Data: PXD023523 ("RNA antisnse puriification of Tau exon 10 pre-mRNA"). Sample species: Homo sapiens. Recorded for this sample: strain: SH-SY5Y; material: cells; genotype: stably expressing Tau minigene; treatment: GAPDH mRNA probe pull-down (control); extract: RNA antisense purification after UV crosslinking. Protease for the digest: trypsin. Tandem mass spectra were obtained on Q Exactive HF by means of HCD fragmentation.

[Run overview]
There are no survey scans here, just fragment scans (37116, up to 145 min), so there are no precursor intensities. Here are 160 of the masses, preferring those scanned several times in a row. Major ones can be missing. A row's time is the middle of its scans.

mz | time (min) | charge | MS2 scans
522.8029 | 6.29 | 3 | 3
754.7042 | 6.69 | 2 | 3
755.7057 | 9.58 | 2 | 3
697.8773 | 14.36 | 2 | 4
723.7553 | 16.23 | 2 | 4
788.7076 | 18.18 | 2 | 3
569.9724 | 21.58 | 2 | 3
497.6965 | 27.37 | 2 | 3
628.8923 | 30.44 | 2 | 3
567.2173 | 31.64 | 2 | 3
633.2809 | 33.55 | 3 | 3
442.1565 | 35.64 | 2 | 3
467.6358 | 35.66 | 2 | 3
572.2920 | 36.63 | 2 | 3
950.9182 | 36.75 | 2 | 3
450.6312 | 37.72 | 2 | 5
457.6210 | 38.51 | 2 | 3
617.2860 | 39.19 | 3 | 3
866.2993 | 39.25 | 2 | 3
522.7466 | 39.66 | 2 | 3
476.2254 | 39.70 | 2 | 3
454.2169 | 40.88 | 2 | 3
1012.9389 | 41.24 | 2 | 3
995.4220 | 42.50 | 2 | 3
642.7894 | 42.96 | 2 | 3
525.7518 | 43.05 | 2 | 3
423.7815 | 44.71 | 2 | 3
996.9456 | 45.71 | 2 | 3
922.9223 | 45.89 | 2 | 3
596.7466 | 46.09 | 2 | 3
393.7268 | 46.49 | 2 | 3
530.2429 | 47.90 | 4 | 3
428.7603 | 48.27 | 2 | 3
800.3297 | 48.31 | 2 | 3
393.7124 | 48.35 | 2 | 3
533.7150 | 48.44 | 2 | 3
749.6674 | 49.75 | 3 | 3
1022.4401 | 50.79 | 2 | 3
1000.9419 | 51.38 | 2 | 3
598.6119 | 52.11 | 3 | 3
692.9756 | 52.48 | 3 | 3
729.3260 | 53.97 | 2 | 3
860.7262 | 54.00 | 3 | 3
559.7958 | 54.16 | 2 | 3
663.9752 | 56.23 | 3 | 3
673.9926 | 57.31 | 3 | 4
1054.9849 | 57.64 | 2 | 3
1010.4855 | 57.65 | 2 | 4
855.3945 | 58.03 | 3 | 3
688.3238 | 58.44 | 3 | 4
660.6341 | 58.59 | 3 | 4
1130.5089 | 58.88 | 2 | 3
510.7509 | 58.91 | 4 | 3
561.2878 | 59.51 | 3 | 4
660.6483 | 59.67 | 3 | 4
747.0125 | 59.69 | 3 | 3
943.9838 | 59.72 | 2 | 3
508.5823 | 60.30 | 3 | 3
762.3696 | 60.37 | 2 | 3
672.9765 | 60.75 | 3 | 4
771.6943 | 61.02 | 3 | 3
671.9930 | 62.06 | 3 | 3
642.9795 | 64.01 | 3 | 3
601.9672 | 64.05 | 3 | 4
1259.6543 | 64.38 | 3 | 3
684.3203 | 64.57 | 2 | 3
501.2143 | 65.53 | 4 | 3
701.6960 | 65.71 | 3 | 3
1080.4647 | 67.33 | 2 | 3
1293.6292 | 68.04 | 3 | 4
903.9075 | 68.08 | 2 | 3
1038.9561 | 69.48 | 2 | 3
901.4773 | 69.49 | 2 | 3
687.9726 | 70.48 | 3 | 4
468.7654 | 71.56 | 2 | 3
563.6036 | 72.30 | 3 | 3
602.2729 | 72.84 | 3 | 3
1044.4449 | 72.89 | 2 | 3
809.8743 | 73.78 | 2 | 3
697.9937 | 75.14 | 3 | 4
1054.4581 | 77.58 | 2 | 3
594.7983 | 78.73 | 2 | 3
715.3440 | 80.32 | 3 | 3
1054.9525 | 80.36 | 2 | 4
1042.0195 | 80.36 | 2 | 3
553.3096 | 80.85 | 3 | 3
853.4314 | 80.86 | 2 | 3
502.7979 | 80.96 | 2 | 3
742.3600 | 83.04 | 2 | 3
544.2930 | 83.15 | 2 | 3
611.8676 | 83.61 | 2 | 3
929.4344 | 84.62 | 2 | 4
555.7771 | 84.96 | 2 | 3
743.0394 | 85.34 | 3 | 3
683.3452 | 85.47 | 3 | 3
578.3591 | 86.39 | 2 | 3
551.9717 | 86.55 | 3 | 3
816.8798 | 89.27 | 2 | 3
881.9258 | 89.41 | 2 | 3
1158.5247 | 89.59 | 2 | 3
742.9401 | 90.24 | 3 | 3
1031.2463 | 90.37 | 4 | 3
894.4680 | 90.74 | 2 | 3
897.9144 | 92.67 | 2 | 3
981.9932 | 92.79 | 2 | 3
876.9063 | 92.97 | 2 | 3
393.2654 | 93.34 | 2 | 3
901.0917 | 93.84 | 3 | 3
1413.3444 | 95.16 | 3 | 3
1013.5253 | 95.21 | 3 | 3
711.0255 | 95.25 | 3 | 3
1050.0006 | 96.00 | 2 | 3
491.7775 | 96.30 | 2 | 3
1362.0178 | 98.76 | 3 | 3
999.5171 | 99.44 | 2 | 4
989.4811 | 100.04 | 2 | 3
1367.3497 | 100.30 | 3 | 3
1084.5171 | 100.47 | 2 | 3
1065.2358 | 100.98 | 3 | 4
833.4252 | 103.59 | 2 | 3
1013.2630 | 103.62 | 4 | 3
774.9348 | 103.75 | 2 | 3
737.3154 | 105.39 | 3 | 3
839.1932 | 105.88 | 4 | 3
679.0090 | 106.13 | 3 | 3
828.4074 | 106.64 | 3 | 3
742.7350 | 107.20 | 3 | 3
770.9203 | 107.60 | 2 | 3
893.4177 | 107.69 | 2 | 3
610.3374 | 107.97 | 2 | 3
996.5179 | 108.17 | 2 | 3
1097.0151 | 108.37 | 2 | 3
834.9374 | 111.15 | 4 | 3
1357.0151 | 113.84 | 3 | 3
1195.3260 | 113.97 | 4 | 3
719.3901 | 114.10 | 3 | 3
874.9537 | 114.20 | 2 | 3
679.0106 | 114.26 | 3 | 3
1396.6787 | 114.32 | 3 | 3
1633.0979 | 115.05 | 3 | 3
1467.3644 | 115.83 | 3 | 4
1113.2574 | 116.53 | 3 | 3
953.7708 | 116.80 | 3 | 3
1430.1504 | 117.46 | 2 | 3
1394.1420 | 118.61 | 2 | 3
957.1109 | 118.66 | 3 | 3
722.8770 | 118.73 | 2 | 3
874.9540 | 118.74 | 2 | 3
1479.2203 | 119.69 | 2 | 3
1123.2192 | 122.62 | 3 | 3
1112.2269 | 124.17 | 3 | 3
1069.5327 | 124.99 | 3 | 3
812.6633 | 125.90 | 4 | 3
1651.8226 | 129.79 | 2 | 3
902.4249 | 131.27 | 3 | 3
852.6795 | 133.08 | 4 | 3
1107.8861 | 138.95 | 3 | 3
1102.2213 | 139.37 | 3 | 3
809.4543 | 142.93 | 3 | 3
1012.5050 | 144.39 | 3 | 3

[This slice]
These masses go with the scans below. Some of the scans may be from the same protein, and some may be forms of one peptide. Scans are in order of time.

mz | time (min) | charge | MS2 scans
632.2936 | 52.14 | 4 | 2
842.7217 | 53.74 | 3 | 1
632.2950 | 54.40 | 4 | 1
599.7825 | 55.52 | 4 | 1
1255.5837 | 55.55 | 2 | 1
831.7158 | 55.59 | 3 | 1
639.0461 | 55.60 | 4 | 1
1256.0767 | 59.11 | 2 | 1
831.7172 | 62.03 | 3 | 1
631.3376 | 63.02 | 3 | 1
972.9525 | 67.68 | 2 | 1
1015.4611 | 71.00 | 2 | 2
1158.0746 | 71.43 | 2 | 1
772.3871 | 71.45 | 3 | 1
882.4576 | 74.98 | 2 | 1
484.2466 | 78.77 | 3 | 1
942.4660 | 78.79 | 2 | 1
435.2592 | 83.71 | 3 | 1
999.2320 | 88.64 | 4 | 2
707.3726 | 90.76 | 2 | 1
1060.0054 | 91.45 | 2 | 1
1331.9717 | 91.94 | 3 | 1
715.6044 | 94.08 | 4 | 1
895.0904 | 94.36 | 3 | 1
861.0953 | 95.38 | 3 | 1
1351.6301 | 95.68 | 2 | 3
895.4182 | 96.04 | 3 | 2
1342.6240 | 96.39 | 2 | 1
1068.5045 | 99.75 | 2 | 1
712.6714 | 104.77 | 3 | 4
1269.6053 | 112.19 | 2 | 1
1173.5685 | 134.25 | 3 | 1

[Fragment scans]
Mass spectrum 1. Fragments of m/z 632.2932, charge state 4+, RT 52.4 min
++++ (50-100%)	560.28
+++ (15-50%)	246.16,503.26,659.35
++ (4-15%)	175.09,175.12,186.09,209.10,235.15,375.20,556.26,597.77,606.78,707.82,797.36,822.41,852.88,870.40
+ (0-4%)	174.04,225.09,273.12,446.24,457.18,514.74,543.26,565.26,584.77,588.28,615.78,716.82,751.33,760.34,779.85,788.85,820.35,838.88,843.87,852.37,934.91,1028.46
Assignments:
| m/z | ion |
|---|---|
| 175.12 | y1 +R |
| 246.16 | y2 +A |
| 375.20 | y3 +E |
| 446.24 | y4 +A |
| 503.26 | y5 +G |
| 560.28 | y6 +G |
| 659.35 | y7 +V |
| 822.41 | y8 +Y |
| 870.40 | b7 |
| 1028.46 | b9 +SA |
| 514.74 | b9^2 |
| 565.26 | b10^2 +T |
| 615.78 | b11^2 +T |
| 716.82 | b12^2 +W(ox) |
| 760.34 | b13^2 +S |
| 788.85 | b14^2 +G |
| 852.88 | b15^2 +Q |
| 543.26 | y6-NH3 |
| 556.26 | b10-H2O^2 |
| 606.78 | b11-H2O^2 |
| 707.82 | b12-H2O^2 |
| 751.33 | b13-H2O^2 |
| 779.85 | b14-H2O^2 |
| 843.87 | b15-H2O^2 |
| 186.09 | internal NA |
| 209.10 | internal AH |
| 273.12 | internal SGQ |
Leading candidate: NNYRNAHSATTW(ox)SGQYVGGAEAR
Estimated probability: 90%

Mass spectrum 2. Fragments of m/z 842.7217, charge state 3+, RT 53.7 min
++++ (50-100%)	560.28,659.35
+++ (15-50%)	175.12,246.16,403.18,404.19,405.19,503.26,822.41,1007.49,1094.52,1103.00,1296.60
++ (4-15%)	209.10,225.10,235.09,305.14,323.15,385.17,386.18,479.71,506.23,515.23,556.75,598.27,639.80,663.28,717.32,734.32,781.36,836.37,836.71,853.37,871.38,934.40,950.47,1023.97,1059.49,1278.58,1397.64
Same neutral mass as scan 1, in a different charge state. Recurring here: scan 1's y1, y2, y5, y6, y7 and y8.
Assignments:
| m/z | ion |
|---|---|
| 175.12 | y1 +R |
| 246.16 | y2 +A |
| 503.26 | y5 +GAE |
| 560.28 | y6 +G |
| 659.35 | y7 +V |
| 822.41 | y8 +Y |
| 950.47 | y9 +Q |
| 1007.49 | y10 +G |
| 1094.52 | y11 +S |
| 1296.60 | y12 +W(ox) |
| 1397.64 | y13 +T |
| 1278.58 | y12-H2O |
| 639.80 | y12-H2O^2 |
| 1059.49 | y20-NH3^2 |
| 853.37 | b7-NH3 |
| 506.23 | b9-NH3^2 |
| 556.75 | b10-NH3^2 |
| 209.10 | internal AH |
| 225.10 | internal HS |
| 323.15 | internal NAH |
Leading candidate: NNYRNAHSATTW(ox)SGQYVGGAEAR
Estimated probability: 90%

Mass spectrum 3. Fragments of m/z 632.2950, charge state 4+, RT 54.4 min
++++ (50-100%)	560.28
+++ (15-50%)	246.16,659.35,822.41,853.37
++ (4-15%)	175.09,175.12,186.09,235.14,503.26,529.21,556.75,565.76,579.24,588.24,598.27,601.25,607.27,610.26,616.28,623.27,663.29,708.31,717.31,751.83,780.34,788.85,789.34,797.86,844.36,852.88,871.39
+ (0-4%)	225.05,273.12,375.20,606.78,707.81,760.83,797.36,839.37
Assignments:
| m/z | ion |
|---|---|
| 175.12 | y1 +R |
| 246.16 | y2 +A |
| 375.20 | y3 +E |
| 503.26 | y5 +GA |
| 560.28 | y6 +G |
| 659.35 | y7 +V |
| 822.41 | y8 +Y |
| 788.85 | b14^2 |
| 852.88 | b15^2 +Q |
| 853.37 | b7-NH3 |
| 556.75 | b10-NH3^2 |
| 606.78 | b11-H2O^2 |
| 607.27 | b11-NH3^2 |
| 707.81 | b12-H2O^2 |
| 708.31 | b12-NH3^2 |
| 751.83 | b13-NH3^2 |
| 780.34 | b14-NH3^2 |
| 844.36 | b15-NH3^2 |
| 186.09 | internal NA |
| 273.12 | internal SGQ |
| 789.34 | b14^2 isotope |
Leading candidate: NNYRNAHSATTW(ox)SGQYVGGAEAR
Estimated probability: 30%

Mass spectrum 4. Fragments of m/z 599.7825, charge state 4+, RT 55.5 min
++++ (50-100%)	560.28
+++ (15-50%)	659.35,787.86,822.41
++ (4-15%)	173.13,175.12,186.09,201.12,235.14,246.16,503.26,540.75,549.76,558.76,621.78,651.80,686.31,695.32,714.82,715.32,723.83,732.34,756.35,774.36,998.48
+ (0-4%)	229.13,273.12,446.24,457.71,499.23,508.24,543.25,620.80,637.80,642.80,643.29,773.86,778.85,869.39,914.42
Relative to scan 2, this peptide measures about 130.04 Da lighter. Shared peaks include scan 2's y1, y2, y5, y6, y7 and y8.
Assignments:
| m/z | ion |
|---|---|
| 175.12 | y1 +R |
| 246.16 | y2 +A |
| 446.24 | y4 +AE |
| 503.26 | y5 +G |
| 560.28 | y6 +G |
| 659.35 | y7 +V |
| 822.41 | y8 +Y |
| 756.35 | b6 |
| 914.42 | b8 +SA |
| 457.71 | b8^2 |
| 508.24 | b9^2 +T |
| 558.76 | b10^2 +T |
| 651.80 | b11^2 +W |
| 695.32 | b12^2 +S |
| 723.83 | b13^2 +G |
| 787.86 | b14^2 +Q |
| 869.39 | b15^2 +Y |
| 229.13 | y2-NH3 |
| 543.25 | y6-NH3 |
| 499.23 | b9-H2O^2 |
| 549.76 | b10-H2O^2 |
| 642.80 | b11-H2O^2 |
| 643.29 | b11-NH3^2 |
| 686.31 | b12-H2O^2 |
| 714.82 | b13-H2O^2 |
| 715.32 | b13-NH3^2 |
| 778.85 | b14-H2O^2 |
| 186.09 | internal NA |
| 273.12 | internal SGQ |
Leading candidate: NYRNAHSATTWSGQYVGGAEAR
Estimated probability: 99%

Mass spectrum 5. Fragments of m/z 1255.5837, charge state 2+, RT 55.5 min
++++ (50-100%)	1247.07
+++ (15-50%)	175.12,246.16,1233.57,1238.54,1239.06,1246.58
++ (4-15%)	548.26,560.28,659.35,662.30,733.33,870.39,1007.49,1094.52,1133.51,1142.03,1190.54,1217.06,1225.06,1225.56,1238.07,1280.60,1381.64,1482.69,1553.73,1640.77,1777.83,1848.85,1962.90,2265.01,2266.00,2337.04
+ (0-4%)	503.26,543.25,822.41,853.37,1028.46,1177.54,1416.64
Compared with scan 2, this peptide measures about 15.99 Da lighter. Shared peaks include scan 2's y1, y2, y5, y6, y7, y8, y10 and y11. Moved by the same mass: scan 2's y12 to 1280.60, y13 to 1381.64.
Assignments:
| m/z | ion |
|---|---|
| 175.12 | y1 +R |
| 246.16 | y2 +A |
| 503.26 | y5 +GAE |
| 560.28 | y6 +G |
| 659.35 | y7 +V |
| 822.41 | y8 +Y |
| 1007.49 | y10 +GQ |
| 1094.52 | y11 +S |
| 1280.60 | y12 +W |
| 1381.64 | y13 +T |
| 1482.69 | y14 +T |
| 1553.73 | y15 +A |
| 1640.77 | y16 +S |
| 1777.83 | y17 +H |
| 1848.85 | y18 +A |
| 1962.90 | y19 +N |
| 548.26 | b4 |
| 662.30 | b5 +N |
| 733.33 | b6 +A |
| 870.39 | b7 +H |
| 1028.46 | b9 +SA |
| 1416.64 | b12 +TTW |
| 2265.01 | b21 |
| 543.25 | y6-NH3 |
| 853.37 | b7-NH3 |
| 1246.58 | parent-H2O^2 |
| 1247.07 | parent-NH3^2 |
| 2266.00 | b21 isotope |
Leading candidate: NNYRNAHSATTWSGQYVGGAEAR
Estimated probability: 99%

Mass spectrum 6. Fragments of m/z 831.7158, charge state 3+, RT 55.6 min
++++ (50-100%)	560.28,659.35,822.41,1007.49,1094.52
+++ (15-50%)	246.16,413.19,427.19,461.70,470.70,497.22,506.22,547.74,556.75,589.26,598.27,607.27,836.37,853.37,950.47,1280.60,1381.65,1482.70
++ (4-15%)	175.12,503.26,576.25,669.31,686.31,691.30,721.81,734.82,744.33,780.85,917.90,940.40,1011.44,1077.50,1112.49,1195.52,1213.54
Assignments:
| m/z | ion |
|---|---|
| 175.12 | y1 +R |
| 246.16 | y2 +A |
| 503.26 | y5 +GAE |
| 560.28 | y6 +G |
| 659.35 | y7 +V |
| 822.41 | y8 +Y |
| 950.47 | y9 +Q |
| 1007.49 | y10 +G |
| 1094.52 | y11 +S |
| 1280.60 | y12 +W |
| 1381.65 | y13 +T |
| 1482.70 | y14 +T |
| 853.37 | b7 |
| 427.19 | b7^2 |
| 940.40 | b8 +S |
| 470.70 | b8^2 |
| 1011.44 | b9 +A |
| 506.22 | b9^2 |
| 1112.49 | b10 +T |
| 556.75 | b10^2 |
| 1213.54 | b11 +T |
| 607.27 | b11^2 |
| 836.37 | b15^2 |
| 917.90 | b16^2 +Y |
| 1077.50 | y11-NH3 |
| 461.70 | b8-H2O^2 |
| 497.22 | b9-H2O^2 |
| 547.74 | b10-H2O^2 |
| 1195.52 | b11-H2O |
| 598.27 | b11-H2O^2 |
| 691.30 | b12-H2O^2 |
| 734.82 | b13-H2O^2 |
Leading candidate: NNYRN(-nh3)AHSATTWSGQYVGGAEAR
Estimated probability: 25%
Alternatives: N(-nh3)NYRNAHSATTWSGQYVGGAEAR - 25%; NN(-nh3)YRNAHSATTWSGQYVGGAEAR - 25%
The site of the modification is ambiguous.

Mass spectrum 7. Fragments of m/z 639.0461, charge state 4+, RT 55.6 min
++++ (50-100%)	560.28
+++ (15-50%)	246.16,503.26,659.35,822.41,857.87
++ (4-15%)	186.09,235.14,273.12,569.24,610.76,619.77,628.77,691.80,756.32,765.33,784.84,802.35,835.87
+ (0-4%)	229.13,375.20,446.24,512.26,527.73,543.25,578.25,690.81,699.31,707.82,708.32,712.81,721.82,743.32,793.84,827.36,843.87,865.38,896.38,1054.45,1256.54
Assignments:
| m/z | ion |
|---|---|
| 246.16 | y2 +AR |
| 375.20 | y3 +E |
| 446.24 | y4 +A |
| 503.26 | y5 +G |
| 560.28 | y6 +G |
| 659.35 | y7 +V |
| 822.41 | y8 +Y |
| 802.35 | b14^2 |
| 229.13 | y2-NH3 |
| 543.25 | y6-NH3 |
| 896.38 | b7-NH3 |
| 527.73 | b9-NH3^2 |
| 578.25 | b10-NH3^2 |
| 1256.54 | b11-NH3 |
| 628.77 | b11-NH3^2 |
| 721.82 | b12-NH3^2 |
| 765.33 | b13-NH3^2 |
| 793.84 | b14-NH3^2 |
| 857.87 | b15-NH3^2 |
| 186.09 | internal NA |
| 273.12 | internal SGQ |
Leading candidate: (carb)-NNYRNAHSATTWSGQYVGGAEAR
Estimated probability: 35%

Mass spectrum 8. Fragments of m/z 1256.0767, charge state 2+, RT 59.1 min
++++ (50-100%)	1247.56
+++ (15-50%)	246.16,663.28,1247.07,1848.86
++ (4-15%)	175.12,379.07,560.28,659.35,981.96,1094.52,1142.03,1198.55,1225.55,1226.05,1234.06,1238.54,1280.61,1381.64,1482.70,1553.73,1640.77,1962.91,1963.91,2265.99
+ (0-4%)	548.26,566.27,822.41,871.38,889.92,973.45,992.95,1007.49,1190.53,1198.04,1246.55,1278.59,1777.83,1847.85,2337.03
Compared with scan 5, the neutral mass is about 0.99 Da heavier. Shared peaks include scan 5's y11, y12, y13, y14, y15, y16, y17 and y18. Moved by the same mass: that scan's b5 to 663.28, b7 to 871.38, b21 to 2265.99.
Assignments:
| m/z | ion |
|---|---|
| 175.12 | y1 +R |
| 246.16 | y2 +A |
| 560.28 | y6 |
| 659.35 | y7 +V |
| 822.41 | y8 +Y |
| 1007.49 | y10 +GQ |
| 1094.52 | y11 +S |
| 1280.61 | y12 +W |
| 1381.64 | y13 +T |
| 1482.70 | y14 +T |
| 1553.73 | y15 +A |
| 1640.77 | y16 +S |
| 1777.83 | y17 +H |
| 1848.86 | y18 +A |
| 1142.03 | y21^2 +YRN(deam) |
| 548.26 | b4 |
| 663.28 | b5 +N(deam) |
| 871.38 | b7 +AH |
| 2265.99 | b21 |
| 2337.03 | b22 +A |
| 973.45 | y19-H2O^2 |
| 1190.53 | y22-NH3^2 |
| 1247.07 | parent-H2O^2 |
| 1247.56 | parent-NH3^2 |
Leading candidate: NNYRN(deam)AHSATTWSGQYVGGAEAR
Estimated probability: 65%
Alternatives: N(deam)NYRNAHSATTWSGQYVGGAEAR - 25%; NNYR(cit)NAHSATTWSGQYVGGAEAR - 5%
The site of the modification is ambiguous.

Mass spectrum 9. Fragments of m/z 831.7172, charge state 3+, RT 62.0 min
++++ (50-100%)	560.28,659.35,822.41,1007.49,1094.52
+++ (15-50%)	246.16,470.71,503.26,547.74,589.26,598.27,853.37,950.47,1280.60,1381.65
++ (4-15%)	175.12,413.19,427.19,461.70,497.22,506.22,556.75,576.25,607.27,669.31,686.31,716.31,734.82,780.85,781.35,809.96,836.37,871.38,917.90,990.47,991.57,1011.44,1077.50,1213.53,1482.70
Assignments:
| m/z | ion |
|---|---|
| 175.12 | y1 +R |
| 246.16 | y2 +A |
| 503.26 | y5 +GAE |
| 560.28 | y6 +G |
| 659.35 | y7 +V |
| 822.41 | y8 +Y |
| 950.47 | y9 +Q |
| 1007.49 | y10 +G |
| 1094.52 | y11 +S |
| 1280.60 | y12 +W |
| 1381.65 | y13 +T |
| 1482.70 | y14 +T |
| 716.31 | b6 |
| 853.37 | b7 +H |
| 427.19 | b7^2 |
| 470.71 | b8^2 +S |
| 1011.44 | b9 +A |
| 506.22 | b9^2 |
| 556.75 | b10^2 +T |
| 1213.53 | b11 +T |
| 607.27 | b11^2 |
| 836.37 | b15^2 |
| 917.90 | b16^2 +Y |
| 990.47 | y10-NH3 |
| 1077.50 | y11-NH3 |
| 461.70 | b8-H2O^2 |
| 497.22 | b9-H2O^2 |
| 547.74 | b10-H2O^2 |
| 598.27 | b11-H2O^2 |
| 734.82 | b13-H2O^2 |
Leading candidate: NNYRN(-nh3)AHSATTWSGQYVGGAEAR
Estimated probability: 25%
Alternatives: N(-nh3)NYRNAHSATTWSGQYVGGAEAR - 25%; NN(-nh3)YRNAHSATTWSGQYVGGAEAR - 25%
The site of the modification is ambiguous.

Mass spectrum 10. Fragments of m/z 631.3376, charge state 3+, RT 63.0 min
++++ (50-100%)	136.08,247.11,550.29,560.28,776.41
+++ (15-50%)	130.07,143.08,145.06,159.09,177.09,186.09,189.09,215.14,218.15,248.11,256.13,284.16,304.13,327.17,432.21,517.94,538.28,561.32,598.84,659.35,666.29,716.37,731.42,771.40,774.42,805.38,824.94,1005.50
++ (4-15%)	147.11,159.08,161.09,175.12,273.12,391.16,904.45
Assignments:
| m/z | ion |
|---|---|
| 175.12 | y1 +R |
| 561.32 | y4 +SQK(carb) |
| 774.42 | y6 +NV |
| 771.40 | b8 |
| 1005.50 | b10 +YA |
| 136.08 | immonium Y |
Leading candidate: KVDGSVNAYAINVSQK(carb)R
Estimated probability: 35%

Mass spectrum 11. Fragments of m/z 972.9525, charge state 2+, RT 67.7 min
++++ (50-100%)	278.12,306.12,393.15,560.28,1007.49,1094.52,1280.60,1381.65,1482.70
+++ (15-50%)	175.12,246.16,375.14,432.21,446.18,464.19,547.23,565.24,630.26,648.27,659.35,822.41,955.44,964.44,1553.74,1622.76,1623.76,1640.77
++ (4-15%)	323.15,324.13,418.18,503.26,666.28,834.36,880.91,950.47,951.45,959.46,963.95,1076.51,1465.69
Assignments: none made
Leading candidate: not identified

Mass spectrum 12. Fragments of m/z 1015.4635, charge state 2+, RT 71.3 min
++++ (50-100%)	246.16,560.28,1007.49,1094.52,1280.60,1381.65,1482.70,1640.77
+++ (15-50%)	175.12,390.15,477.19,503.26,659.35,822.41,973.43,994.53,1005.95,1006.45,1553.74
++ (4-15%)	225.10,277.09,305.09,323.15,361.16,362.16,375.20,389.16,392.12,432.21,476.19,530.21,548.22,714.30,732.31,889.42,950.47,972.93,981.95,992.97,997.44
Assignments: none made
Leading candidate: no confident match

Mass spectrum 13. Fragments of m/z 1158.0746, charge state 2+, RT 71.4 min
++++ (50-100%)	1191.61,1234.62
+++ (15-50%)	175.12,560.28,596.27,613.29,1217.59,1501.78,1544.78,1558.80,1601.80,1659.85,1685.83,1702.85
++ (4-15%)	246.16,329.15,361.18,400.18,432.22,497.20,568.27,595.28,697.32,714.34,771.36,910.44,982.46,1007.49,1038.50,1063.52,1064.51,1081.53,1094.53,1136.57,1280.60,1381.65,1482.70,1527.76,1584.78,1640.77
Assignments:
| m/z | ion |
|---|---|
| 175.12 | y1 +R |
| 361.18 | y3 +AD |
| 432.22 | y4 +A |
| 595.28 | y5 +Y |
| 910.44 | y8 +GSK(carb) |
| 1038.50 | y9 +Q |
| 1234.62 | y11 +PV |
| 1544.78 | y15 |
| 1601.80 | y16 +G |
| 1702.85 | y17 +T |
| 329.15 | b4 |
| 400.18 | b5 +A |
| 613.29 | b7 +NV |
| 714.34 | b8 +T |
| 771.36 | b9 +G |
| 982.46 | b12 +PGG |
| 1081.53 | b13 +V |
| 1217.59 | y11-NH3 |
| 1527.76 | y15-NH3 |
| 1584.78 | y16-NH3 |
| 1685.83 | y17-NH3 |
| 497.20 | b6-NH3 |
| 596.27 | b7-NH3 |
| 697.32 | b8-NH3 |
| 1063.52 | b13-H2O |
| 1064.51 | b13-NH3 |
Leading candidate: GAEAANVTGPGGVPVQGSK(carb)YAADR
Estimated probability: 90%

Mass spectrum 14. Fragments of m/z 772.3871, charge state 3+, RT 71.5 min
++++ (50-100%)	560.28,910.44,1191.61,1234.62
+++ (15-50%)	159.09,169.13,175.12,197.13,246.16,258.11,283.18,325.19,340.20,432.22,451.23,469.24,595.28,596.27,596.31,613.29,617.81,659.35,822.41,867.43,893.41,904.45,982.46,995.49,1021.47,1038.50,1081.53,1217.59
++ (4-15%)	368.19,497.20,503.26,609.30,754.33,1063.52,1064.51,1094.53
Assignments:
| m/z | ion |
|---|---|
| 175.12 | y1 +R |
| 432.22 | y4 +AAD |
| 595.28 | y5 +Y |
| 910.44 | y8 +GSK(carb) |
| 1038.50 | y9 +Q |
| 1234.62 | y11 +PV |
| 617.81 | y11^2 |
| 258.11 | b3 +GAE |
| 613.29 | b7 |
| 982.46 | b12 |
| 1081.53 | b13 +V |
| 893.41 | y8-NH3 |
| 1021.47 | y9-NH3 |
| 560.28 | y10-H2O^2 |
| 1217.59 | y11-NH3 |
| 609.30 | y11-NH3^2 |
| 497.20 | b6-NH3 |
| 596.27 | b7-NH3 |
| 754.33 | b9-NH3 |
| 1063.52 | b13-H2O |
| 1064.51 | b13-NH3 |
| 169.13 | internal VP-CO |
| 197.13 | internal VP |
| 325.19 | internal PVQ |
| 469.24 | internal PVQGS |
Leading candidate: GAEAANVTGPGGVPVQGSK(carb)YAADR
Estimated probability: 40%

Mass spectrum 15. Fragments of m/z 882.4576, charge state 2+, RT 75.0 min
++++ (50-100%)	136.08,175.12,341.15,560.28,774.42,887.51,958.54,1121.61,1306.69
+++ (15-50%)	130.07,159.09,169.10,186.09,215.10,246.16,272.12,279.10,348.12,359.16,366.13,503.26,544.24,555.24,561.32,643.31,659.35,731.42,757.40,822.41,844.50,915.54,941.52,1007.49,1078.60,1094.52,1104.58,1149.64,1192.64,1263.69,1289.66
Assignments:
| m/z | ion |
|---|---|
| 175.12 | y1 +R |
| 774.42 | y6 |
| 887.51 | y7 +I |
| 958.54 | y8 +A |
| 1121.61 | y9 +Y |
| 1192.64 | y10 +A |
| 1306.69 | y11 +N |
| 215.10 | b2 +VD |
| 272.12 | b3 +G |
| 359.16 | b4 +S |
| 643.31 | b7 +VNA |
| 757.40 | y6-NH3 |
| 941.52 | y8-NH3 |
| 1104.58 | y9-NH3 |
| 1289.66 | y11-NH3 |
| 341.15 | b4-H2O |
| 555.24 | b6-NH3 |
| 186.09 | internal NA |
| 136.08 | immonium Y |
Leading candidate: VDGSVNAYAINVSQK(carb)R
Estimated probability: 90%

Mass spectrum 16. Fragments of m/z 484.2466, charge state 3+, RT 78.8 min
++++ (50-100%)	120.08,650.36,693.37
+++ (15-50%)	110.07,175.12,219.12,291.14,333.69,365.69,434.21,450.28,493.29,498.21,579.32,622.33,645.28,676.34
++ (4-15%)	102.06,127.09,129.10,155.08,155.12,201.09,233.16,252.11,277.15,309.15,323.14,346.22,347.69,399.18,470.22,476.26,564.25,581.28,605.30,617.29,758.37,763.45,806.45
Assignments:
| m/z | ion |
|---|---|
| 175.12 | y1 +R |
| 346.22 | y2 +K(carb) |
| 493.29 | y3 +F |
| 622.33 | y4 +E |
| 693.37 | y5 +A |
| 806.45 | y6 +I |
| 498.21 | b4 |
| 645.28 | b5 +F |
| 323.14 | b5^2 |
| 758.37 | b6 +I |
| 476.26 | y3-NH3 |
| 605.30 | y4-NH3 |
| 676.34 | y5-NH3 |
| 434.21 | b4-CH4SO |
| 581.28 | b5-CH4SO |
| 219.12 | a2 |
| 470.22 | a4 |
| 617.29 | a5 |
| 201.09 | internal AE |
| 252.11 | internal NH |
| 399.18 | internal NHF |
| 102.06 | immonium E |
| 110.07 | immonium H |
| 120.08 | immonium F |
Leading candidate: M(ox)VNHFIAEFK(carb)R
Estimated probability: 85%

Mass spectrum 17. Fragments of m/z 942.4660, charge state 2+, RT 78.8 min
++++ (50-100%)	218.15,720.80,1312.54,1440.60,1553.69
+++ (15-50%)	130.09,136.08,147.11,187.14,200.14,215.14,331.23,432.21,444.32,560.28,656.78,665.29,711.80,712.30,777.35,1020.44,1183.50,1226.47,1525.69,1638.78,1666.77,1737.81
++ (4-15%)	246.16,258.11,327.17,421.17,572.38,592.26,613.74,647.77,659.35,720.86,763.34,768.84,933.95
Assignments:
| m/z | ion |
|---|---|
| 147.11 | y1 +K |
| 218.15 | y2 +A |
| 331.23 | y3 +I |
| 444.32 | y4 +L |
| 572.38 | y5 +Q |
| 720.86 | y11^2 |
| 215.14 | b2 +TL |
| 763.34 | b6 |
| 1020.44 | b8 +QE |
| 1183.50 | b9 +Y |
| 592.26 | b9^2 |
| 1312.54 | b10 +E |
| 656.78 | b10^2 |
| 1440.60 | b11 +Q |
| 720.80 | b11^2 |
| 1553.69 | b12 +L |
| 777.35 | b12^2 |
| 1666.77 | b13 +I |
| 1737.81 | b14 +A |
| 130.09 | y1-NH3 |
| 200.14 | y2-H2O |
| 647.77 | b10-H2O^2 |
| 711.80 | b11-H2O^2 |
| 712.30 | b11-NH3^2 |
| 768.84 | b12-NH3^2 |
| 187.14 | a2 |
| 1525.69 | a12 |
| 1638.78 | a13 |
| 933.95 | parent-NH3^2 |
| 258.11 | internal QE |
| 421.17 | internal QEY |
| 136.08 | immonium Y |
Leading candidate: TLNDM(diox)RQEYEQLIAK
Estimated probability: 90%

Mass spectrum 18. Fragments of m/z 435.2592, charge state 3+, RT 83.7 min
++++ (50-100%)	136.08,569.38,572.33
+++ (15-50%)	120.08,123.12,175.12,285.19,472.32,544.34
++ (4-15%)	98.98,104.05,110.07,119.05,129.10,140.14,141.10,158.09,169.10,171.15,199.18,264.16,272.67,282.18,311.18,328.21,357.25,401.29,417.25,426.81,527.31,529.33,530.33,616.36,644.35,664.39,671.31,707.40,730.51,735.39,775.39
Assignments:
| m/z | ion |
|---|---|
| 175.12 | y1 +R |
| 401.29 | y3 +LI |
| 472.32 | y4 +A |
| 569.38 | y5 +P |
| 285.19 | y5^2 |
| 328.21 | b2 +RK(carb) |
| 572.33 | b4 +PF |
| 735.39 | b5 +Y |
| 158.09 | y1-NH3 |
| 311.18 | b2-NH3 |
| 544.34 | a4 |
| 707.40 | a5 |
| 141.10 | internal PA-CO |
| 169.10 | internal PA |
| 282.18 | internal PAL |
| 120.08 | immonium F |
| 136.08 | immonium Y |
Leading candidate: RK(carb)PFYPALIR
Estimated probability: 80%
Alternatives: (carb)-RKPFYPALIR - 5%
The site of the modification is ambiguous.

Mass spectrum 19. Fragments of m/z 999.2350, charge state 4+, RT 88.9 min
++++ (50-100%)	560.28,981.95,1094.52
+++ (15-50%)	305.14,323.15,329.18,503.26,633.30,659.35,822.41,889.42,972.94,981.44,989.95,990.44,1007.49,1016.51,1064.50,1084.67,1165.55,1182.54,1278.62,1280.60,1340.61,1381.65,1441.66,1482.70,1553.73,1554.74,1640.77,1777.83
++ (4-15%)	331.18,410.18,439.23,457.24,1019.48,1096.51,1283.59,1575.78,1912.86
Assignments:
| m/z | ion |
|---|---|
| 1064.50 | y10 |
| 1165.55 | y11 +T |
| 323.15 | b3 +NAH |
| 410.18 | b4 +S |
| 1094.52 | b21^2 |
| 305.14 | b3-H2O |
Leading candidate: NAHSATTW(ox)SGQYVGGAEARINTQWLLTSGTTEANAWK
Estimated probability: 25%
Alternatives: NAHSATTWSGQYVGGAEARINTQW(ox)LLTSGTTEANAWK - 5%
The site of the modification is ambiguous.

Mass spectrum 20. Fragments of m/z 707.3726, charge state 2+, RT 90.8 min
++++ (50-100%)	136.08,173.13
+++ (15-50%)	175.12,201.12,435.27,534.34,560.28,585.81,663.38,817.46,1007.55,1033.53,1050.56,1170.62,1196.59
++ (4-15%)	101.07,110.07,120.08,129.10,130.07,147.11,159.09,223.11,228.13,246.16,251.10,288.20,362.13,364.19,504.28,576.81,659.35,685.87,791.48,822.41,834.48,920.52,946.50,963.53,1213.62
Assignments:
| m/z | ion |
|---|---|
| 175.12 | y1 +R |
| 288.20 | y2 +I |
| 435.27 | y3 +F |
| 534.34 | y4 +V |
| 663.38 | y5 +E |
| 834.48 | y6 +K(carb) |
| 963.53 | y7 +E |
| 1050.56 | y8 +S |
| 1213.62 | y9 +Y |
| 201.12 | b2 +SL |
| 364.19 | b3 +Y |
| 817.46 | y6-NH3 |
| 946.50 | y7-NH3 |
| 1033.53 | y8-NH3 |
| 1196.59 | y9-NH3 |
| 173.13 | a2 |
| 223.11 | internal YS-CO |
| 251.10 | internal YS |
| 120.08 | immonium F |
| 136.08 | immonium Y |
Leading candidate: SLYSEK(carb)EVFIR
Estimated probability: 85%

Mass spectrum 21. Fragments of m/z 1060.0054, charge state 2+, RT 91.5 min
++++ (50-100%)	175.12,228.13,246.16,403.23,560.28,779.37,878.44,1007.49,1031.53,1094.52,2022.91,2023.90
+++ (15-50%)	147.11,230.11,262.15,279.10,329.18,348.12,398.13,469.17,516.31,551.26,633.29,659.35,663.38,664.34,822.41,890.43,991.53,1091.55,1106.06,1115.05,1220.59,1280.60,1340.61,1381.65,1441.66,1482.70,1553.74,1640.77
Against scan 4, this peptide measures about 277.10 Da lighter. Shared peaks include that scan's y1, y2, y6, y7 and y8.
Assignments:
| m/z | ion |
|---|---|
| 175.12 | y1 +R |
| 246.16 | y2 +A |
| 560.28 | y6 |
| 659.35 | y7 +V |
| 822.41 | y8 +Y |
| 1007.49 | y10 +GQ |
| 1094.52 | y11 +S |
| 1280.60 | y12 +W |
| 1381.65 | y13 +T |
| 1482.70 | y14 +T |
| 1553.74 | y15 +A |
| 1640.77 | y16 +S |
Leading candidate: RNAHSATTWSGQYVGGAEAR
Estimated probability: 99%

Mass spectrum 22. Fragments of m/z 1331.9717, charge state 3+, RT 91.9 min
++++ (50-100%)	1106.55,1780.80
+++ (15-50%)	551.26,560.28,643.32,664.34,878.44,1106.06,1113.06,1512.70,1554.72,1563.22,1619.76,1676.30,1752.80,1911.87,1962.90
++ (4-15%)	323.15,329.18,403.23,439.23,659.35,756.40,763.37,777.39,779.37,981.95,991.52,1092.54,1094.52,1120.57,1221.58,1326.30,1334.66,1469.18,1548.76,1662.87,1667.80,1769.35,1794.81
Assignments: none made
Leading candidate: no reliable match

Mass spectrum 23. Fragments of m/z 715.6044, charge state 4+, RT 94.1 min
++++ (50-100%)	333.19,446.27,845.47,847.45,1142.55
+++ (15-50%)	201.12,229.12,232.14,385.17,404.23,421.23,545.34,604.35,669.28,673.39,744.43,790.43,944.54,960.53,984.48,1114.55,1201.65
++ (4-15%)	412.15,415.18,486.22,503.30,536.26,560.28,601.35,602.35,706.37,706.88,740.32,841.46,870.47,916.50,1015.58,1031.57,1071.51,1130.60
Assignments: none made
Leading candidate: unidentified

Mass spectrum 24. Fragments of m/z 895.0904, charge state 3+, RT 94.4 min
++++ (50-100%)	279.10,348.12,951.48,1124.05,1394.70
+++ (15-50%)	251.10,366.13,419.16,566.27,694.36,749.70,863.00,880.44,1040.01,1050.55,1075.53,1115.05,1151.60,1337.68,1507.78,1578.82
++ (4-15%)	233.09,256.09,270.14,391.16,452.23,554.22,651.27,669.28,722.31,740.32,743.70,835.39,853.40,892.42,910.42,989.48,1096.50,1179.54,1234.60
Assignments:
| m/z | ion |
|---|---|
| 452.23 | y3 +NYR |
| 566.27 | y4 +N |
| 694.36 | y5 +K |
| 880.44 | y6 +W |
| 951.48 | y7 +A |
| 1050.55 | y8 +V |
| 1151.60 | y9 +T |
| 1337.68 | y10 +W |
| 1394.70 | y11 +G |
| 1507.78 | y12 +L |
| 1578.82 | y13 +A |
| 989.48 | y18^2 |
| 1040.01 | y19^2 +T |
| 1075.53 | y20^2 +A |
| 1124.05 | y21^2 +P |
| 279.10 | b2 +YD |
| 366.13 | b3 +S |
| 1115.05 | y21-H2O^2 |
| 348.12 | b3-H2O |
| 419.16 | b4-H2O |
| 251.10 | a2 |
| 256.09 | internal TD(-h2o)G |
| 270.14 | internal PAT |
Leading candidate: YDSAPATD(-h2o)GSGTALGWTVAWKNNYR
Estimated probability: 45%
Alternatives: YDSAPATDGS(-h2o)GTALGWTVAWKNNYR - 25%; YDSAPATDGSGT(-h2o)ALGWTVAWKNNYR - 15%
The site of the modification is ambiguous.

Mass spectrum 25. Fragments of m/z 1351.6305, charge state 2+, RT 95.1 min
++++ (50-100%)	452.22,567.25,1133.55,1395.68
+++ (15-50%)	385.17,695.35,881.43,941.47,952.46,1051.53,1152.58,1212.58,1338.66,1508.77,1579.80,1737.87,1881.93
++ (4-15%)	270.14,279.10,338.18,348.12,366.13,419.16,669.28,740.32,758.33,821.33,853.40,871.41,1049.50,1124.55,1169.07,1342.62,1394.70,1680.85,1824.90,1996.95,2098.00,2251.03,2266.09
Assignments:
| m/z | ion |
|---|---|
| 338.18 | y2 +YR |
| 452.22 | y3 +N |
| 567.25 | y4 +N(deam) |
| 695.35 | y5 +K |
| 881.43 | y6 +W |
| 952.46 | y7 +A |
| 1051.53 | y8 +V |
| 1152.58 | y9 +T |
| 1338.66 | y10 +W |
| 1395.68 | y11 +G |
| 1508.77 | y12 +L |
| 1579.80 | y13 +A |
| 1680.85 | y14 +T |
| 1737.87 | y15 +G |
| 1824.90 | y16 +S |
| 1881.93 | y17 +G |
| 941.47 | y17^2 |
| 1996.95 | y18 +D |
| 2098.00 | y19 +T |
| 1049.50 | y19^2 |
| 2266.09 | y21 +PA |
| 1133.55 | y21^2 |
| 1169.07 | y22^2 +A |
| 1212.58 | y23^2 +S |
| 279.10 | b2 +YD |
| 366.13 | b3 +S |
| 821.33 | b8 |
| 2251.03 | b22 |
| 1124.55 | y21-H2O^2 |
| 348.12 | b3-H2O |
| 419.16 | b4-H2O |
| 1342.62 | parent-H2O^2 |
| 270.14 | internal PAT |
| 385.17 | internal PATD |
Leading candidate: YDSAPATDGSGTALGWTVAWKN(deam)NYR
Estimated probability: 98%

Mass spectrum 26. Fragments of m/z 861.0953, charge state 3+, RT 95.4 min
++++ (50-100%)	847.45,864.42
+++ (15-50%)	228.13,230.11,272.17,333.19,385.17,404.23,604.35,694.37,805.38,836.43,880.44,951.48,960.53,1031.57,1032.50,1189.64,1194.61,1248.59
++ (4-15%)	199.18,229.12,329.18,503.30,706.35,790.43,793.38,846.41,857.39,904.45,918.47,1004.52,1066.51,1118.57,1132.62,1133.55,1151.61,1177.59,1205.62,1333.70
Assignments:
| m/z | ion |
|---|---|
| 333.19 | y2 +WK |
| 404.23 | y3 +A |
| 503.30 | y4 +V |
| 604.35 | y5 +T |
| 790.43 | y6 +W |
| 847.45 | y7 +G |
| 960.53 | y8 +L |
| 1031.57 | y9 +A |
| 1132.62 | y10 +T |
| 1189.64 | y11 +G |
| 1333.70 | y13 +GS |
| 706.35 | b6 |
| 793.38 | b7 +S |
| 864.42 | b8 +A |
| 1133.55 | b11 +PAT |
| 1248.59 | b12 +D |
| 846.41 | b8-H2O |
| 836.43 | a8 |
| 230.11 | internal GTA |
| 385.17 | internal PATD |
Leading candidate: LTGRYDSAPATDGSGTALGWTVAWK
Estimated probability: 99%

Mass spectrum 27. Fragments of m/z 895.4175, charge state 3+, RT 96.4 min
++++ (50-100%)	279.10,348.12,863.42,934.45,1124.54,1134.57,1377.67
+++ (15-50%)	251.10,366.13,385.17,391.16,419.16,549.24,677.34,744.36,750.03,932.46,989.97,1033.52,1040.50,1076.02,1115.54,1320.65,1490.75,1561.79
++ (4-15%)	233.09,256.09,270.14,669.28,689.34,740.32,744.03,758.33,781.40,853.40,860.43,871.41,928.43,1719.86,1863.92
Assignments:
| m/z | ion |
|---|---|
| 549.24 | y4 |
| 677.34 | y5 +K |
| 863.42 | y6 +W |
| 934.45 | y7 +A |
| 1033.52 | y8 +V |
| 1134.57 | y9 +T |
| 1320.65 | y10 +W |
| 1377.67 | y11 +G |
| 689.34 | y11^2 |
| 1490.75 | y12 +L |
| 1561.79 | y13 +A |
| 781.40 | y13^2 |
| 1719.86 | y15 +GT |
| 860.43 | y15^2 |
| 1863.92 | y17 +GS |
| 932.46 | y17^2 |
| 989.97 | y18^2 +D |
| 1040.50 | y19^2 +T |
| 1076.02 | y20^2 +A |
| 1124.54 | y21^2 +P |
| 279.10 | b2 +YD |
| 366.13 | b3 +S |
| 1115.54 | y21-H2O^2 |
| 348.12 | b3-H2O |
| 419.16 | b4-H2O |
| 251.10 | a2 |
| 270.14 | internal PAT |
| 385.17 | internal PATD |
Leading candidate: YDSAPATDGSGTALGWTVAWKN(-nh3)NYR
Estimated probability: 35%
Alternatives: YDSAPATDGSGTALGWTVAWKNN(-nh3)YR - 35%
The site of the modification is ambiguous.

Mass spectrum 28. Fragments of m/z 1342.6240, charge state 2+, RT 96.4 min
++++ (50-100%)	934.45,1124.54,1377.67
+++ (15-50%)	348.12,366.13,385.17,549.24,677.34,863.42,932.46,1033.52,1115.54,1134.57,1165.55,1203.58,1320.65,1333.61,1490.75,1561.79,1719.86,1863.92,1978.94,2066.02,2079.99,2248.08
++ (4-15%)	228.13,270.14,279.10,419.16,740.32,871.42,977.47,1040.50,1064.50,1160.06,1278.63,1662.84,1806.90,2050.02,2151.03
Assignments:
| m/z | ion |
|---|---|
| 549.24 | y4 |
| 677.34 | y5 +K |
| 863.42 | y6 +W |
| 934.45 | y7 +A |
| 1033.52 | y8 +V |
| 1134.57 | y9 +T |
| 1320.65 | y10 +W |
| 1377.67 | y11 +G |
| 1490.75 | y12 +L |
| 1561.79 | y13 +A |
| 1662.84 | y14 +T |
| 1719.86 | y15 +G |
| 1806.90 | y16 +S |
| 1863.92 | y17 +G |
| 932.46 | y17^2 |
| 1978.94 | y18 +D |
| 2079.99 | y19 +T |
| 1040.50 | y19^2 |
| 2151.03 | y20 +A |
| 2248.08 | y21 +P |
| 1124.54 | y21^2 |
| 1160.06 | y22^2 +A |
| 1203.58 | y23^2 +S |
| 279.10 | b2 +YD |
| 366.13 | b3 +S |
| 1115.54 | y21-H2O^2 |
| 348.12 | b3-H2O |
| 419.16 | b4-H2O |
| 1333.61 | parent-H2O^2 |
| 270.14 | internal PAT |
| 385.17 | internal PATD |
Leading candidate: YDSAPATDGSGTALGWTVAWKN(-nh3)NYR
Estimated probability: 35%
Alternatives: YDSAPATDGSGTALGWTVAWKNN(-nh3)YR - 35%
The site of the modification is ambiguous.

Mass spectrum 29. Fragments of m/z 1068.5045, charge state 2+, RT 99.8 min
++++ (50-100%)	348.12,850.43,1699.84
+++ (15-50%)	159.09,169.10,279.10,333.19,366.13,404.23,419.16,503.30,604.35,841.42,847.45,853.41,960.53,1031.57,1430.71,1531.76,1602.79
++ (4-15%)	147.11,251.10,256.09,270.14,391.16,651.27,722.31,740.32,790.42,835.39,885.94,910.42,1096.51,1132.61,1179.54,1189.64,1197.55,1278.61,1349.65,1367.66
Against scan 26, this peptide measures about 445.27 Da lighter. Shared peaks include scan 26's y4, y5, y6, y7, y8, y9, y10 and y11.
Assignments:
| m/z | ion |
|---|---|
| 147.11 | y1 +K |
| 333.19 | y2 +W |
| 404.23 | y3 +A |
| 503.30 | y4 +V |
| 604.35 | y5 +T |
| 790.42 | y6 +W |
| 847.45 | y7 +G |
| 960.53 | y8 +L |
| 1031.57 | y9 +A |
| 1132.61 | y10 +T |
| 1189.64 | y11 +G |
| 1430.71 | y14 +D(-h2o)GS |
| 1531.76 | y15 +T |
| 1602.79 | y16 +A |
| 1699.84 | y17 +P |
| 850.43 | y17^2 |
| 885.94 | y18^2 +A |
| 279.10 | b2 +YD |
| 366.13 | b3 +S |
| 841.42 | y17-H2O^2 |
| 348.12 | b3-H2O |
| 419.16 | b4-H2O |
| 251.10 | a2 |
| 169.10 | internal AP |
| 256.09 | internal TD(-h2o)G |
| 270.14 | internal PAT |
| 159.09 | immonium W |
Leading candidate: YDSAPATD(-h2o)GSGTALGWTVAWK
Estimated probability: 60%
Alternatives: YDSAPATDGS(-h2o)GTALGWTVAWK - 30%
The site of the modification is ambiguous.

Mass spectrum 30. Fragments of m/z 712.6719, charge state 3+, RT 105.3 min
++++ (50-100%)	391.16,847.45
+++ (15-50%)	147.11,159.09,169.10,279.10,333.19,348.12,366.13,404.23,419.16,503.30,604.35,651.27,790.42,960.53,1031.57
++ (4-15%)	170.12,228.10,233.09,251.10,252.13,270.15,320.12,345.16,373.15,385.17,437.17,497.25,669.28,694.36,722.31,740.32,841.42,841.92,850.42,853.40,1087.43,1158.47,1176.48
Assignments:
| m/z | ion |
|---|---|
| 147.11 | y1 +K |
| 333.19 | y2 +W |
| 404.23 | y3 +A |
| 503.30 | y4 +V |
| 604.35 | y5 +T |
| 790.42 | y6 +W |
| 847.45 | y7 +G |
| 960.53 | y8 +L |
| 1031.57 | y9 +A |
| 850.42 | y17^2 |
| 279.10 | b2 +YD |
| 366.13 | b3 +S |
| 437.17 | b4 +A |
| 1176.48 | b13 |
| 841.42 | y17-H2O^2 |
| 348.12 | b3-H2O |
| 419.16 | b4-H2O |
| 1087.43 | b12-H2O |
| 1158.47 | b13-H2O |
| 251.10 | a2 |
| 169.10 | internal AP |
| 252.13 | internal PAT-H2O |
| 270.15 | internal PAT |
| 345.16 | internal GWT |
| 159.09 | immonium W |
| 841.92 | y17-H2O^2 isotope |
Leading candidate: YDSAPATD(-h2o)GSGTALGWTVAWK
Estimated probability: 40%
Alternatives: YDSAPATDGS(-h2o)GTALGWTVAWK - 20%; YDSAPAT(-h2o)DGSGTALGWTVAWK - 15%; YDSAPATDGSGT(-h2o)ALGWTVAWK - 15%
The site of the modification is ambiguous.

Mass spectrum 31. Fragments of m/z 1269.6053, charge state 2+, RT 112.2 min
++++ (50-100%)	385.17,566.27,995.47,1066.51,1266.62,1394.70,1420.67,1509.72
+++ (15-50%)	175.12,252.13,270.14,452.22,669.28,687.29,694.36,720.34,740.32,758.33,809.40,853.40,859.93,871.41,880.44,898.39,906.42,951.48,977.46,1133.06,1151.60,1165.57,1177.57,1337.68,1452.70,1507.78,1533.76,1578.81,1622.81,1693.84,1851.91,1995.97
Assignments:
| m/z | ion |
|---|---|
| 175.12 | y1 +R |
| 452.22 | y3 +NY |
| 566.27 | y4 +N |
| 694.36 | y5 +K |
| 880.44 | y6 +W |
| 951.48 | y7 +A |
| 1151.60 | y9 +TV |
| 1337.68 | y10 +W |
| 1394.70 | y11 +G |
| 1507.78 | y12 +L |
| 1578.81 | y13 +A |
| 1995.97 | y18 |
| 1133.06 | y21^2 +PAT |
| 252.13 | internal PAT-H2O |
| 270.14 | internal PAT |
| 385.17 | internal PATD |
Leading candidate: DSAPATDGSGTALGWTVAWKNNYR
Estimated probability: 99%

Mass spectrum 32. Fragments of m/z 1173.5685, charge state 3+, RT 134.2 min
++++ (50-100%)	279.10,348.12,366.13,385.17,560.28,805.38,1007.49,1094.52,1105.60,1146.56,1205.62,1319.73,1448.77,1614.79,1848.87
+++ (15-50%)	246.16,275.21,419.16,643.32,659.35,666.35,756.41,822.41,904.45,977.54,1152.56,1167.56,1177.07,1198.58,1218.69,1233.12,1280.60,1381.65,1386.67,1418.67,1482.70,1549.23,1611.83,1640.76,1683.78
Assignments:
| m/z | ion |
|---|---|
| 275.21 | y2 +KK |
| 977.54 | y8 |
| 1105.60 | y9 +Q |
| 1218.69 | y10 +L |
| 1319.73 | y11 +T |
| 1448.77 | y12 +E |
| 1611.83 | y13 +Y |
| 1418.67 | y23^2 |
| 1386.67 | y23-CH4SO^2 |
| 666.35 | b6-NH3 |
| 1167.56 | parent-H2O^3 |
Leading candidate: QVLDNLTM(diox)EKSDLEMQYETLQEELM(ox)ALKK
Estimated probability: 25%
Alternatives: QVLDNLTMEKSDLEM(diox)QYETLQEELM(ox)ALKK - 15%
The site of the modification is ambiguous.

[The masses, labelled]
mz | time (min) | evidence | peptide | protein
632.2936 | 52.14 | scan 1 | NNYRNAHSATTW(ox)SGQYVGGAEAR | Streptavidin (P22629) of Streptomyces avidinii, a contaminant
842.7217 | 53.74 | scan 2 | NNYRNAHSATTW(ox)SGQYVGGAEAR | Streptavidin (P22629) of Streptomyces avidinii, a contaminant
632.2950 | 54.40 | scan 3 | NNYRNAHSATTW(ox)SGQYVGGAEAR (only a guess) | Streptavidin (P22629) of Streptomyces avidinii, a contaminant, if the peptide is right
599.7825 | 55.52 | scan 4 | NYRNAHSATTWSGQYVGGAEAR | Streptavidin (P22629) of Streptomyces avidinii, a contaminant
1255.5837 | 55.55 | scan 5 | NNYRNAHSATTWSGQYVGGAEAR | Streptavidin (P22629) of Streptomyces avidinii, a contaminant
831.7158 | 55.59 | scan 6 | NNYRN(-nh3)AHSATTWSGQYVGGAEAR (only a guess) | Streptavidin (P22629) of Streptomyces avidinii, a contaminant, if the peptide is right
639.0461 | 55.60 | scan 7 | (carb)-NNYRNAHSATTWSGQYVGGAEAR (only a guess) | Streptavidin (P22629) of Streptomyces avidinii, a contaminant, if the peptide is right
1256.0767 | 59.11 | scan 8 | NNYRN(deam)AHSATTWSGQYVGGAEAR (site uncertain) | Streptavidin (P22629) of Streptomyces avidinii, a contaminant
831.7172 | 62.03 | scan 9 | NNYRN(-nh3)AHSATTWSGQYVGGAEAR (only a guess) | Streptavidin (P22629) of Streptomyces avidinii, a contaminant, if the peptide is right
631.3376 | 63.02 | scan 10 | KVDGSVNAYAINVSQK(carb)R (only a guess) | SNRNP27, if the peptide is right
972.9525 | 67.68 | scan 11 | unknown | -
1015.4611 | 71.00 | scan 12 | unknown | -
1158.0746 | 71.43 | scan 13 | GAEAANVTGPGGVPVQGSK(carb)YAADR | YBX1
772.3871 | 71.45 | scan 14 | GAEAANVTGPGGVPVQGSK(carb)YAADR (only a guess) | YBX1, if the peptide is right
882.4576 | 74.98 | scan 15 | VDGSVNAYAINVSQK(carb)R | SNRNP27
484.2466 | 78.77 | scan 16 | M(ox)VNHFIAEFK(carb)R | HSPA8
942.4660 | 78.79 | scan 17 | TLNDM(diox)RQEYEQLIAK | KRT9 (or a close relative), a contaminant
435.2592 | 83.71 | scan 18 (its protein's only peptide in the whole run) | RK(carb)PFYPALIR (site uncertain) | NME4 (rests on one peptide)
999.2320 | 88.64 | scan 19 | NAHSATTW(ox)SGQYVGGAEARINTQWLLTSGTTEANAWK (only a guess) | Streptavidin (P22629) of Streptomyces avidinii, a contaminant, if the peptide is right
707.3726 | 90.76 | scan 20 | SLYSEK(carb)EVFIR | TRAP1
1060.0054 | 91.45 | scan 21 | RNAHSATTWSGQYVGGAEAR | Streptavidin (P22629) of Streptomyces avidinii, a contaminant
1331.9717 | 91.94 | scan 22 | unknown | -
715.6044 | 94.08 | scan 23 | unknown | -
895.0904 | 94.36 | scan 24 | YDSAPATD(-h2o)GSGTALGWTVAWKNNYR (site uncertain) | Streptavidin (P22629) of Streptomyces avidinii, a contaminant
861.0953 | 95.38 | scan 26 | LTGRYDSAPATDGSGTALGWTVAWK | Streptavidin (P22629) of Streptomyces avidinii, a contaminant
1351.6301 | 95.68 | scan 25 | YDSAPATDGSGTALGWTVAWKN(deam)NYR | Streptavidin (P22629) of Streptomyces avidinii, a contaminant
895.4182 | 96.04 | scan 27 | YDSAPATDGSGTALGWTVAWKN(-nh3)NYR (only a guess) | Streptavidin (P22629) of Streptomyces avidinii, a contaminant, if the peptide is right
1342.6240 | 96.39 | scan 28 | YDSAPATDGSGTALGWTVAWKN(-nh3)NYR (only a guess) | Streptavidin (P22629) of Streptomyces avidinii, a contaminant, if the peptide is right
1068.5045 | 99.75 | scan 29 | YDSAPATD(-h2o)GSGTALGWTVAWK (site uncertain) | Streptavidin (P22629) of Streptomyces avidinii, a contaminant
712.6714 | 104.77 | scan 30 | YDSAPATD(-h2o)GSGTALGWTVAWK (site uncertain) | Streptavidin (P22629) of Streptomyces avidinii, a contaminant
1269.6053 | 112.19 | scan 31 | DSAPATDGSGTALGWTVAWKNNYR | Streptavidin (P22629) of Streptomyces avidinii, a contaminant
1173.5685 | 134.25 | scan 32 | QVLDNLTM(diox)EKSDLEMQYETLQEELM(ox)ALKK (only a guess) | KRT9 (or a close relative), a contaminant, if the peptide is right

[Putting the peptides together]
- Scans 1, 2, 4, 5, 8, 21, 24, 25, 26, 29, 30 and 31: 7 peptides of Streptavidin (P22629, Streptomyces avidinii), a common contaminant. These scans cover residues 80-127 of its 183 residues. Scans 3, 6, 7, 9, 19, 27 and 28 may belong here too.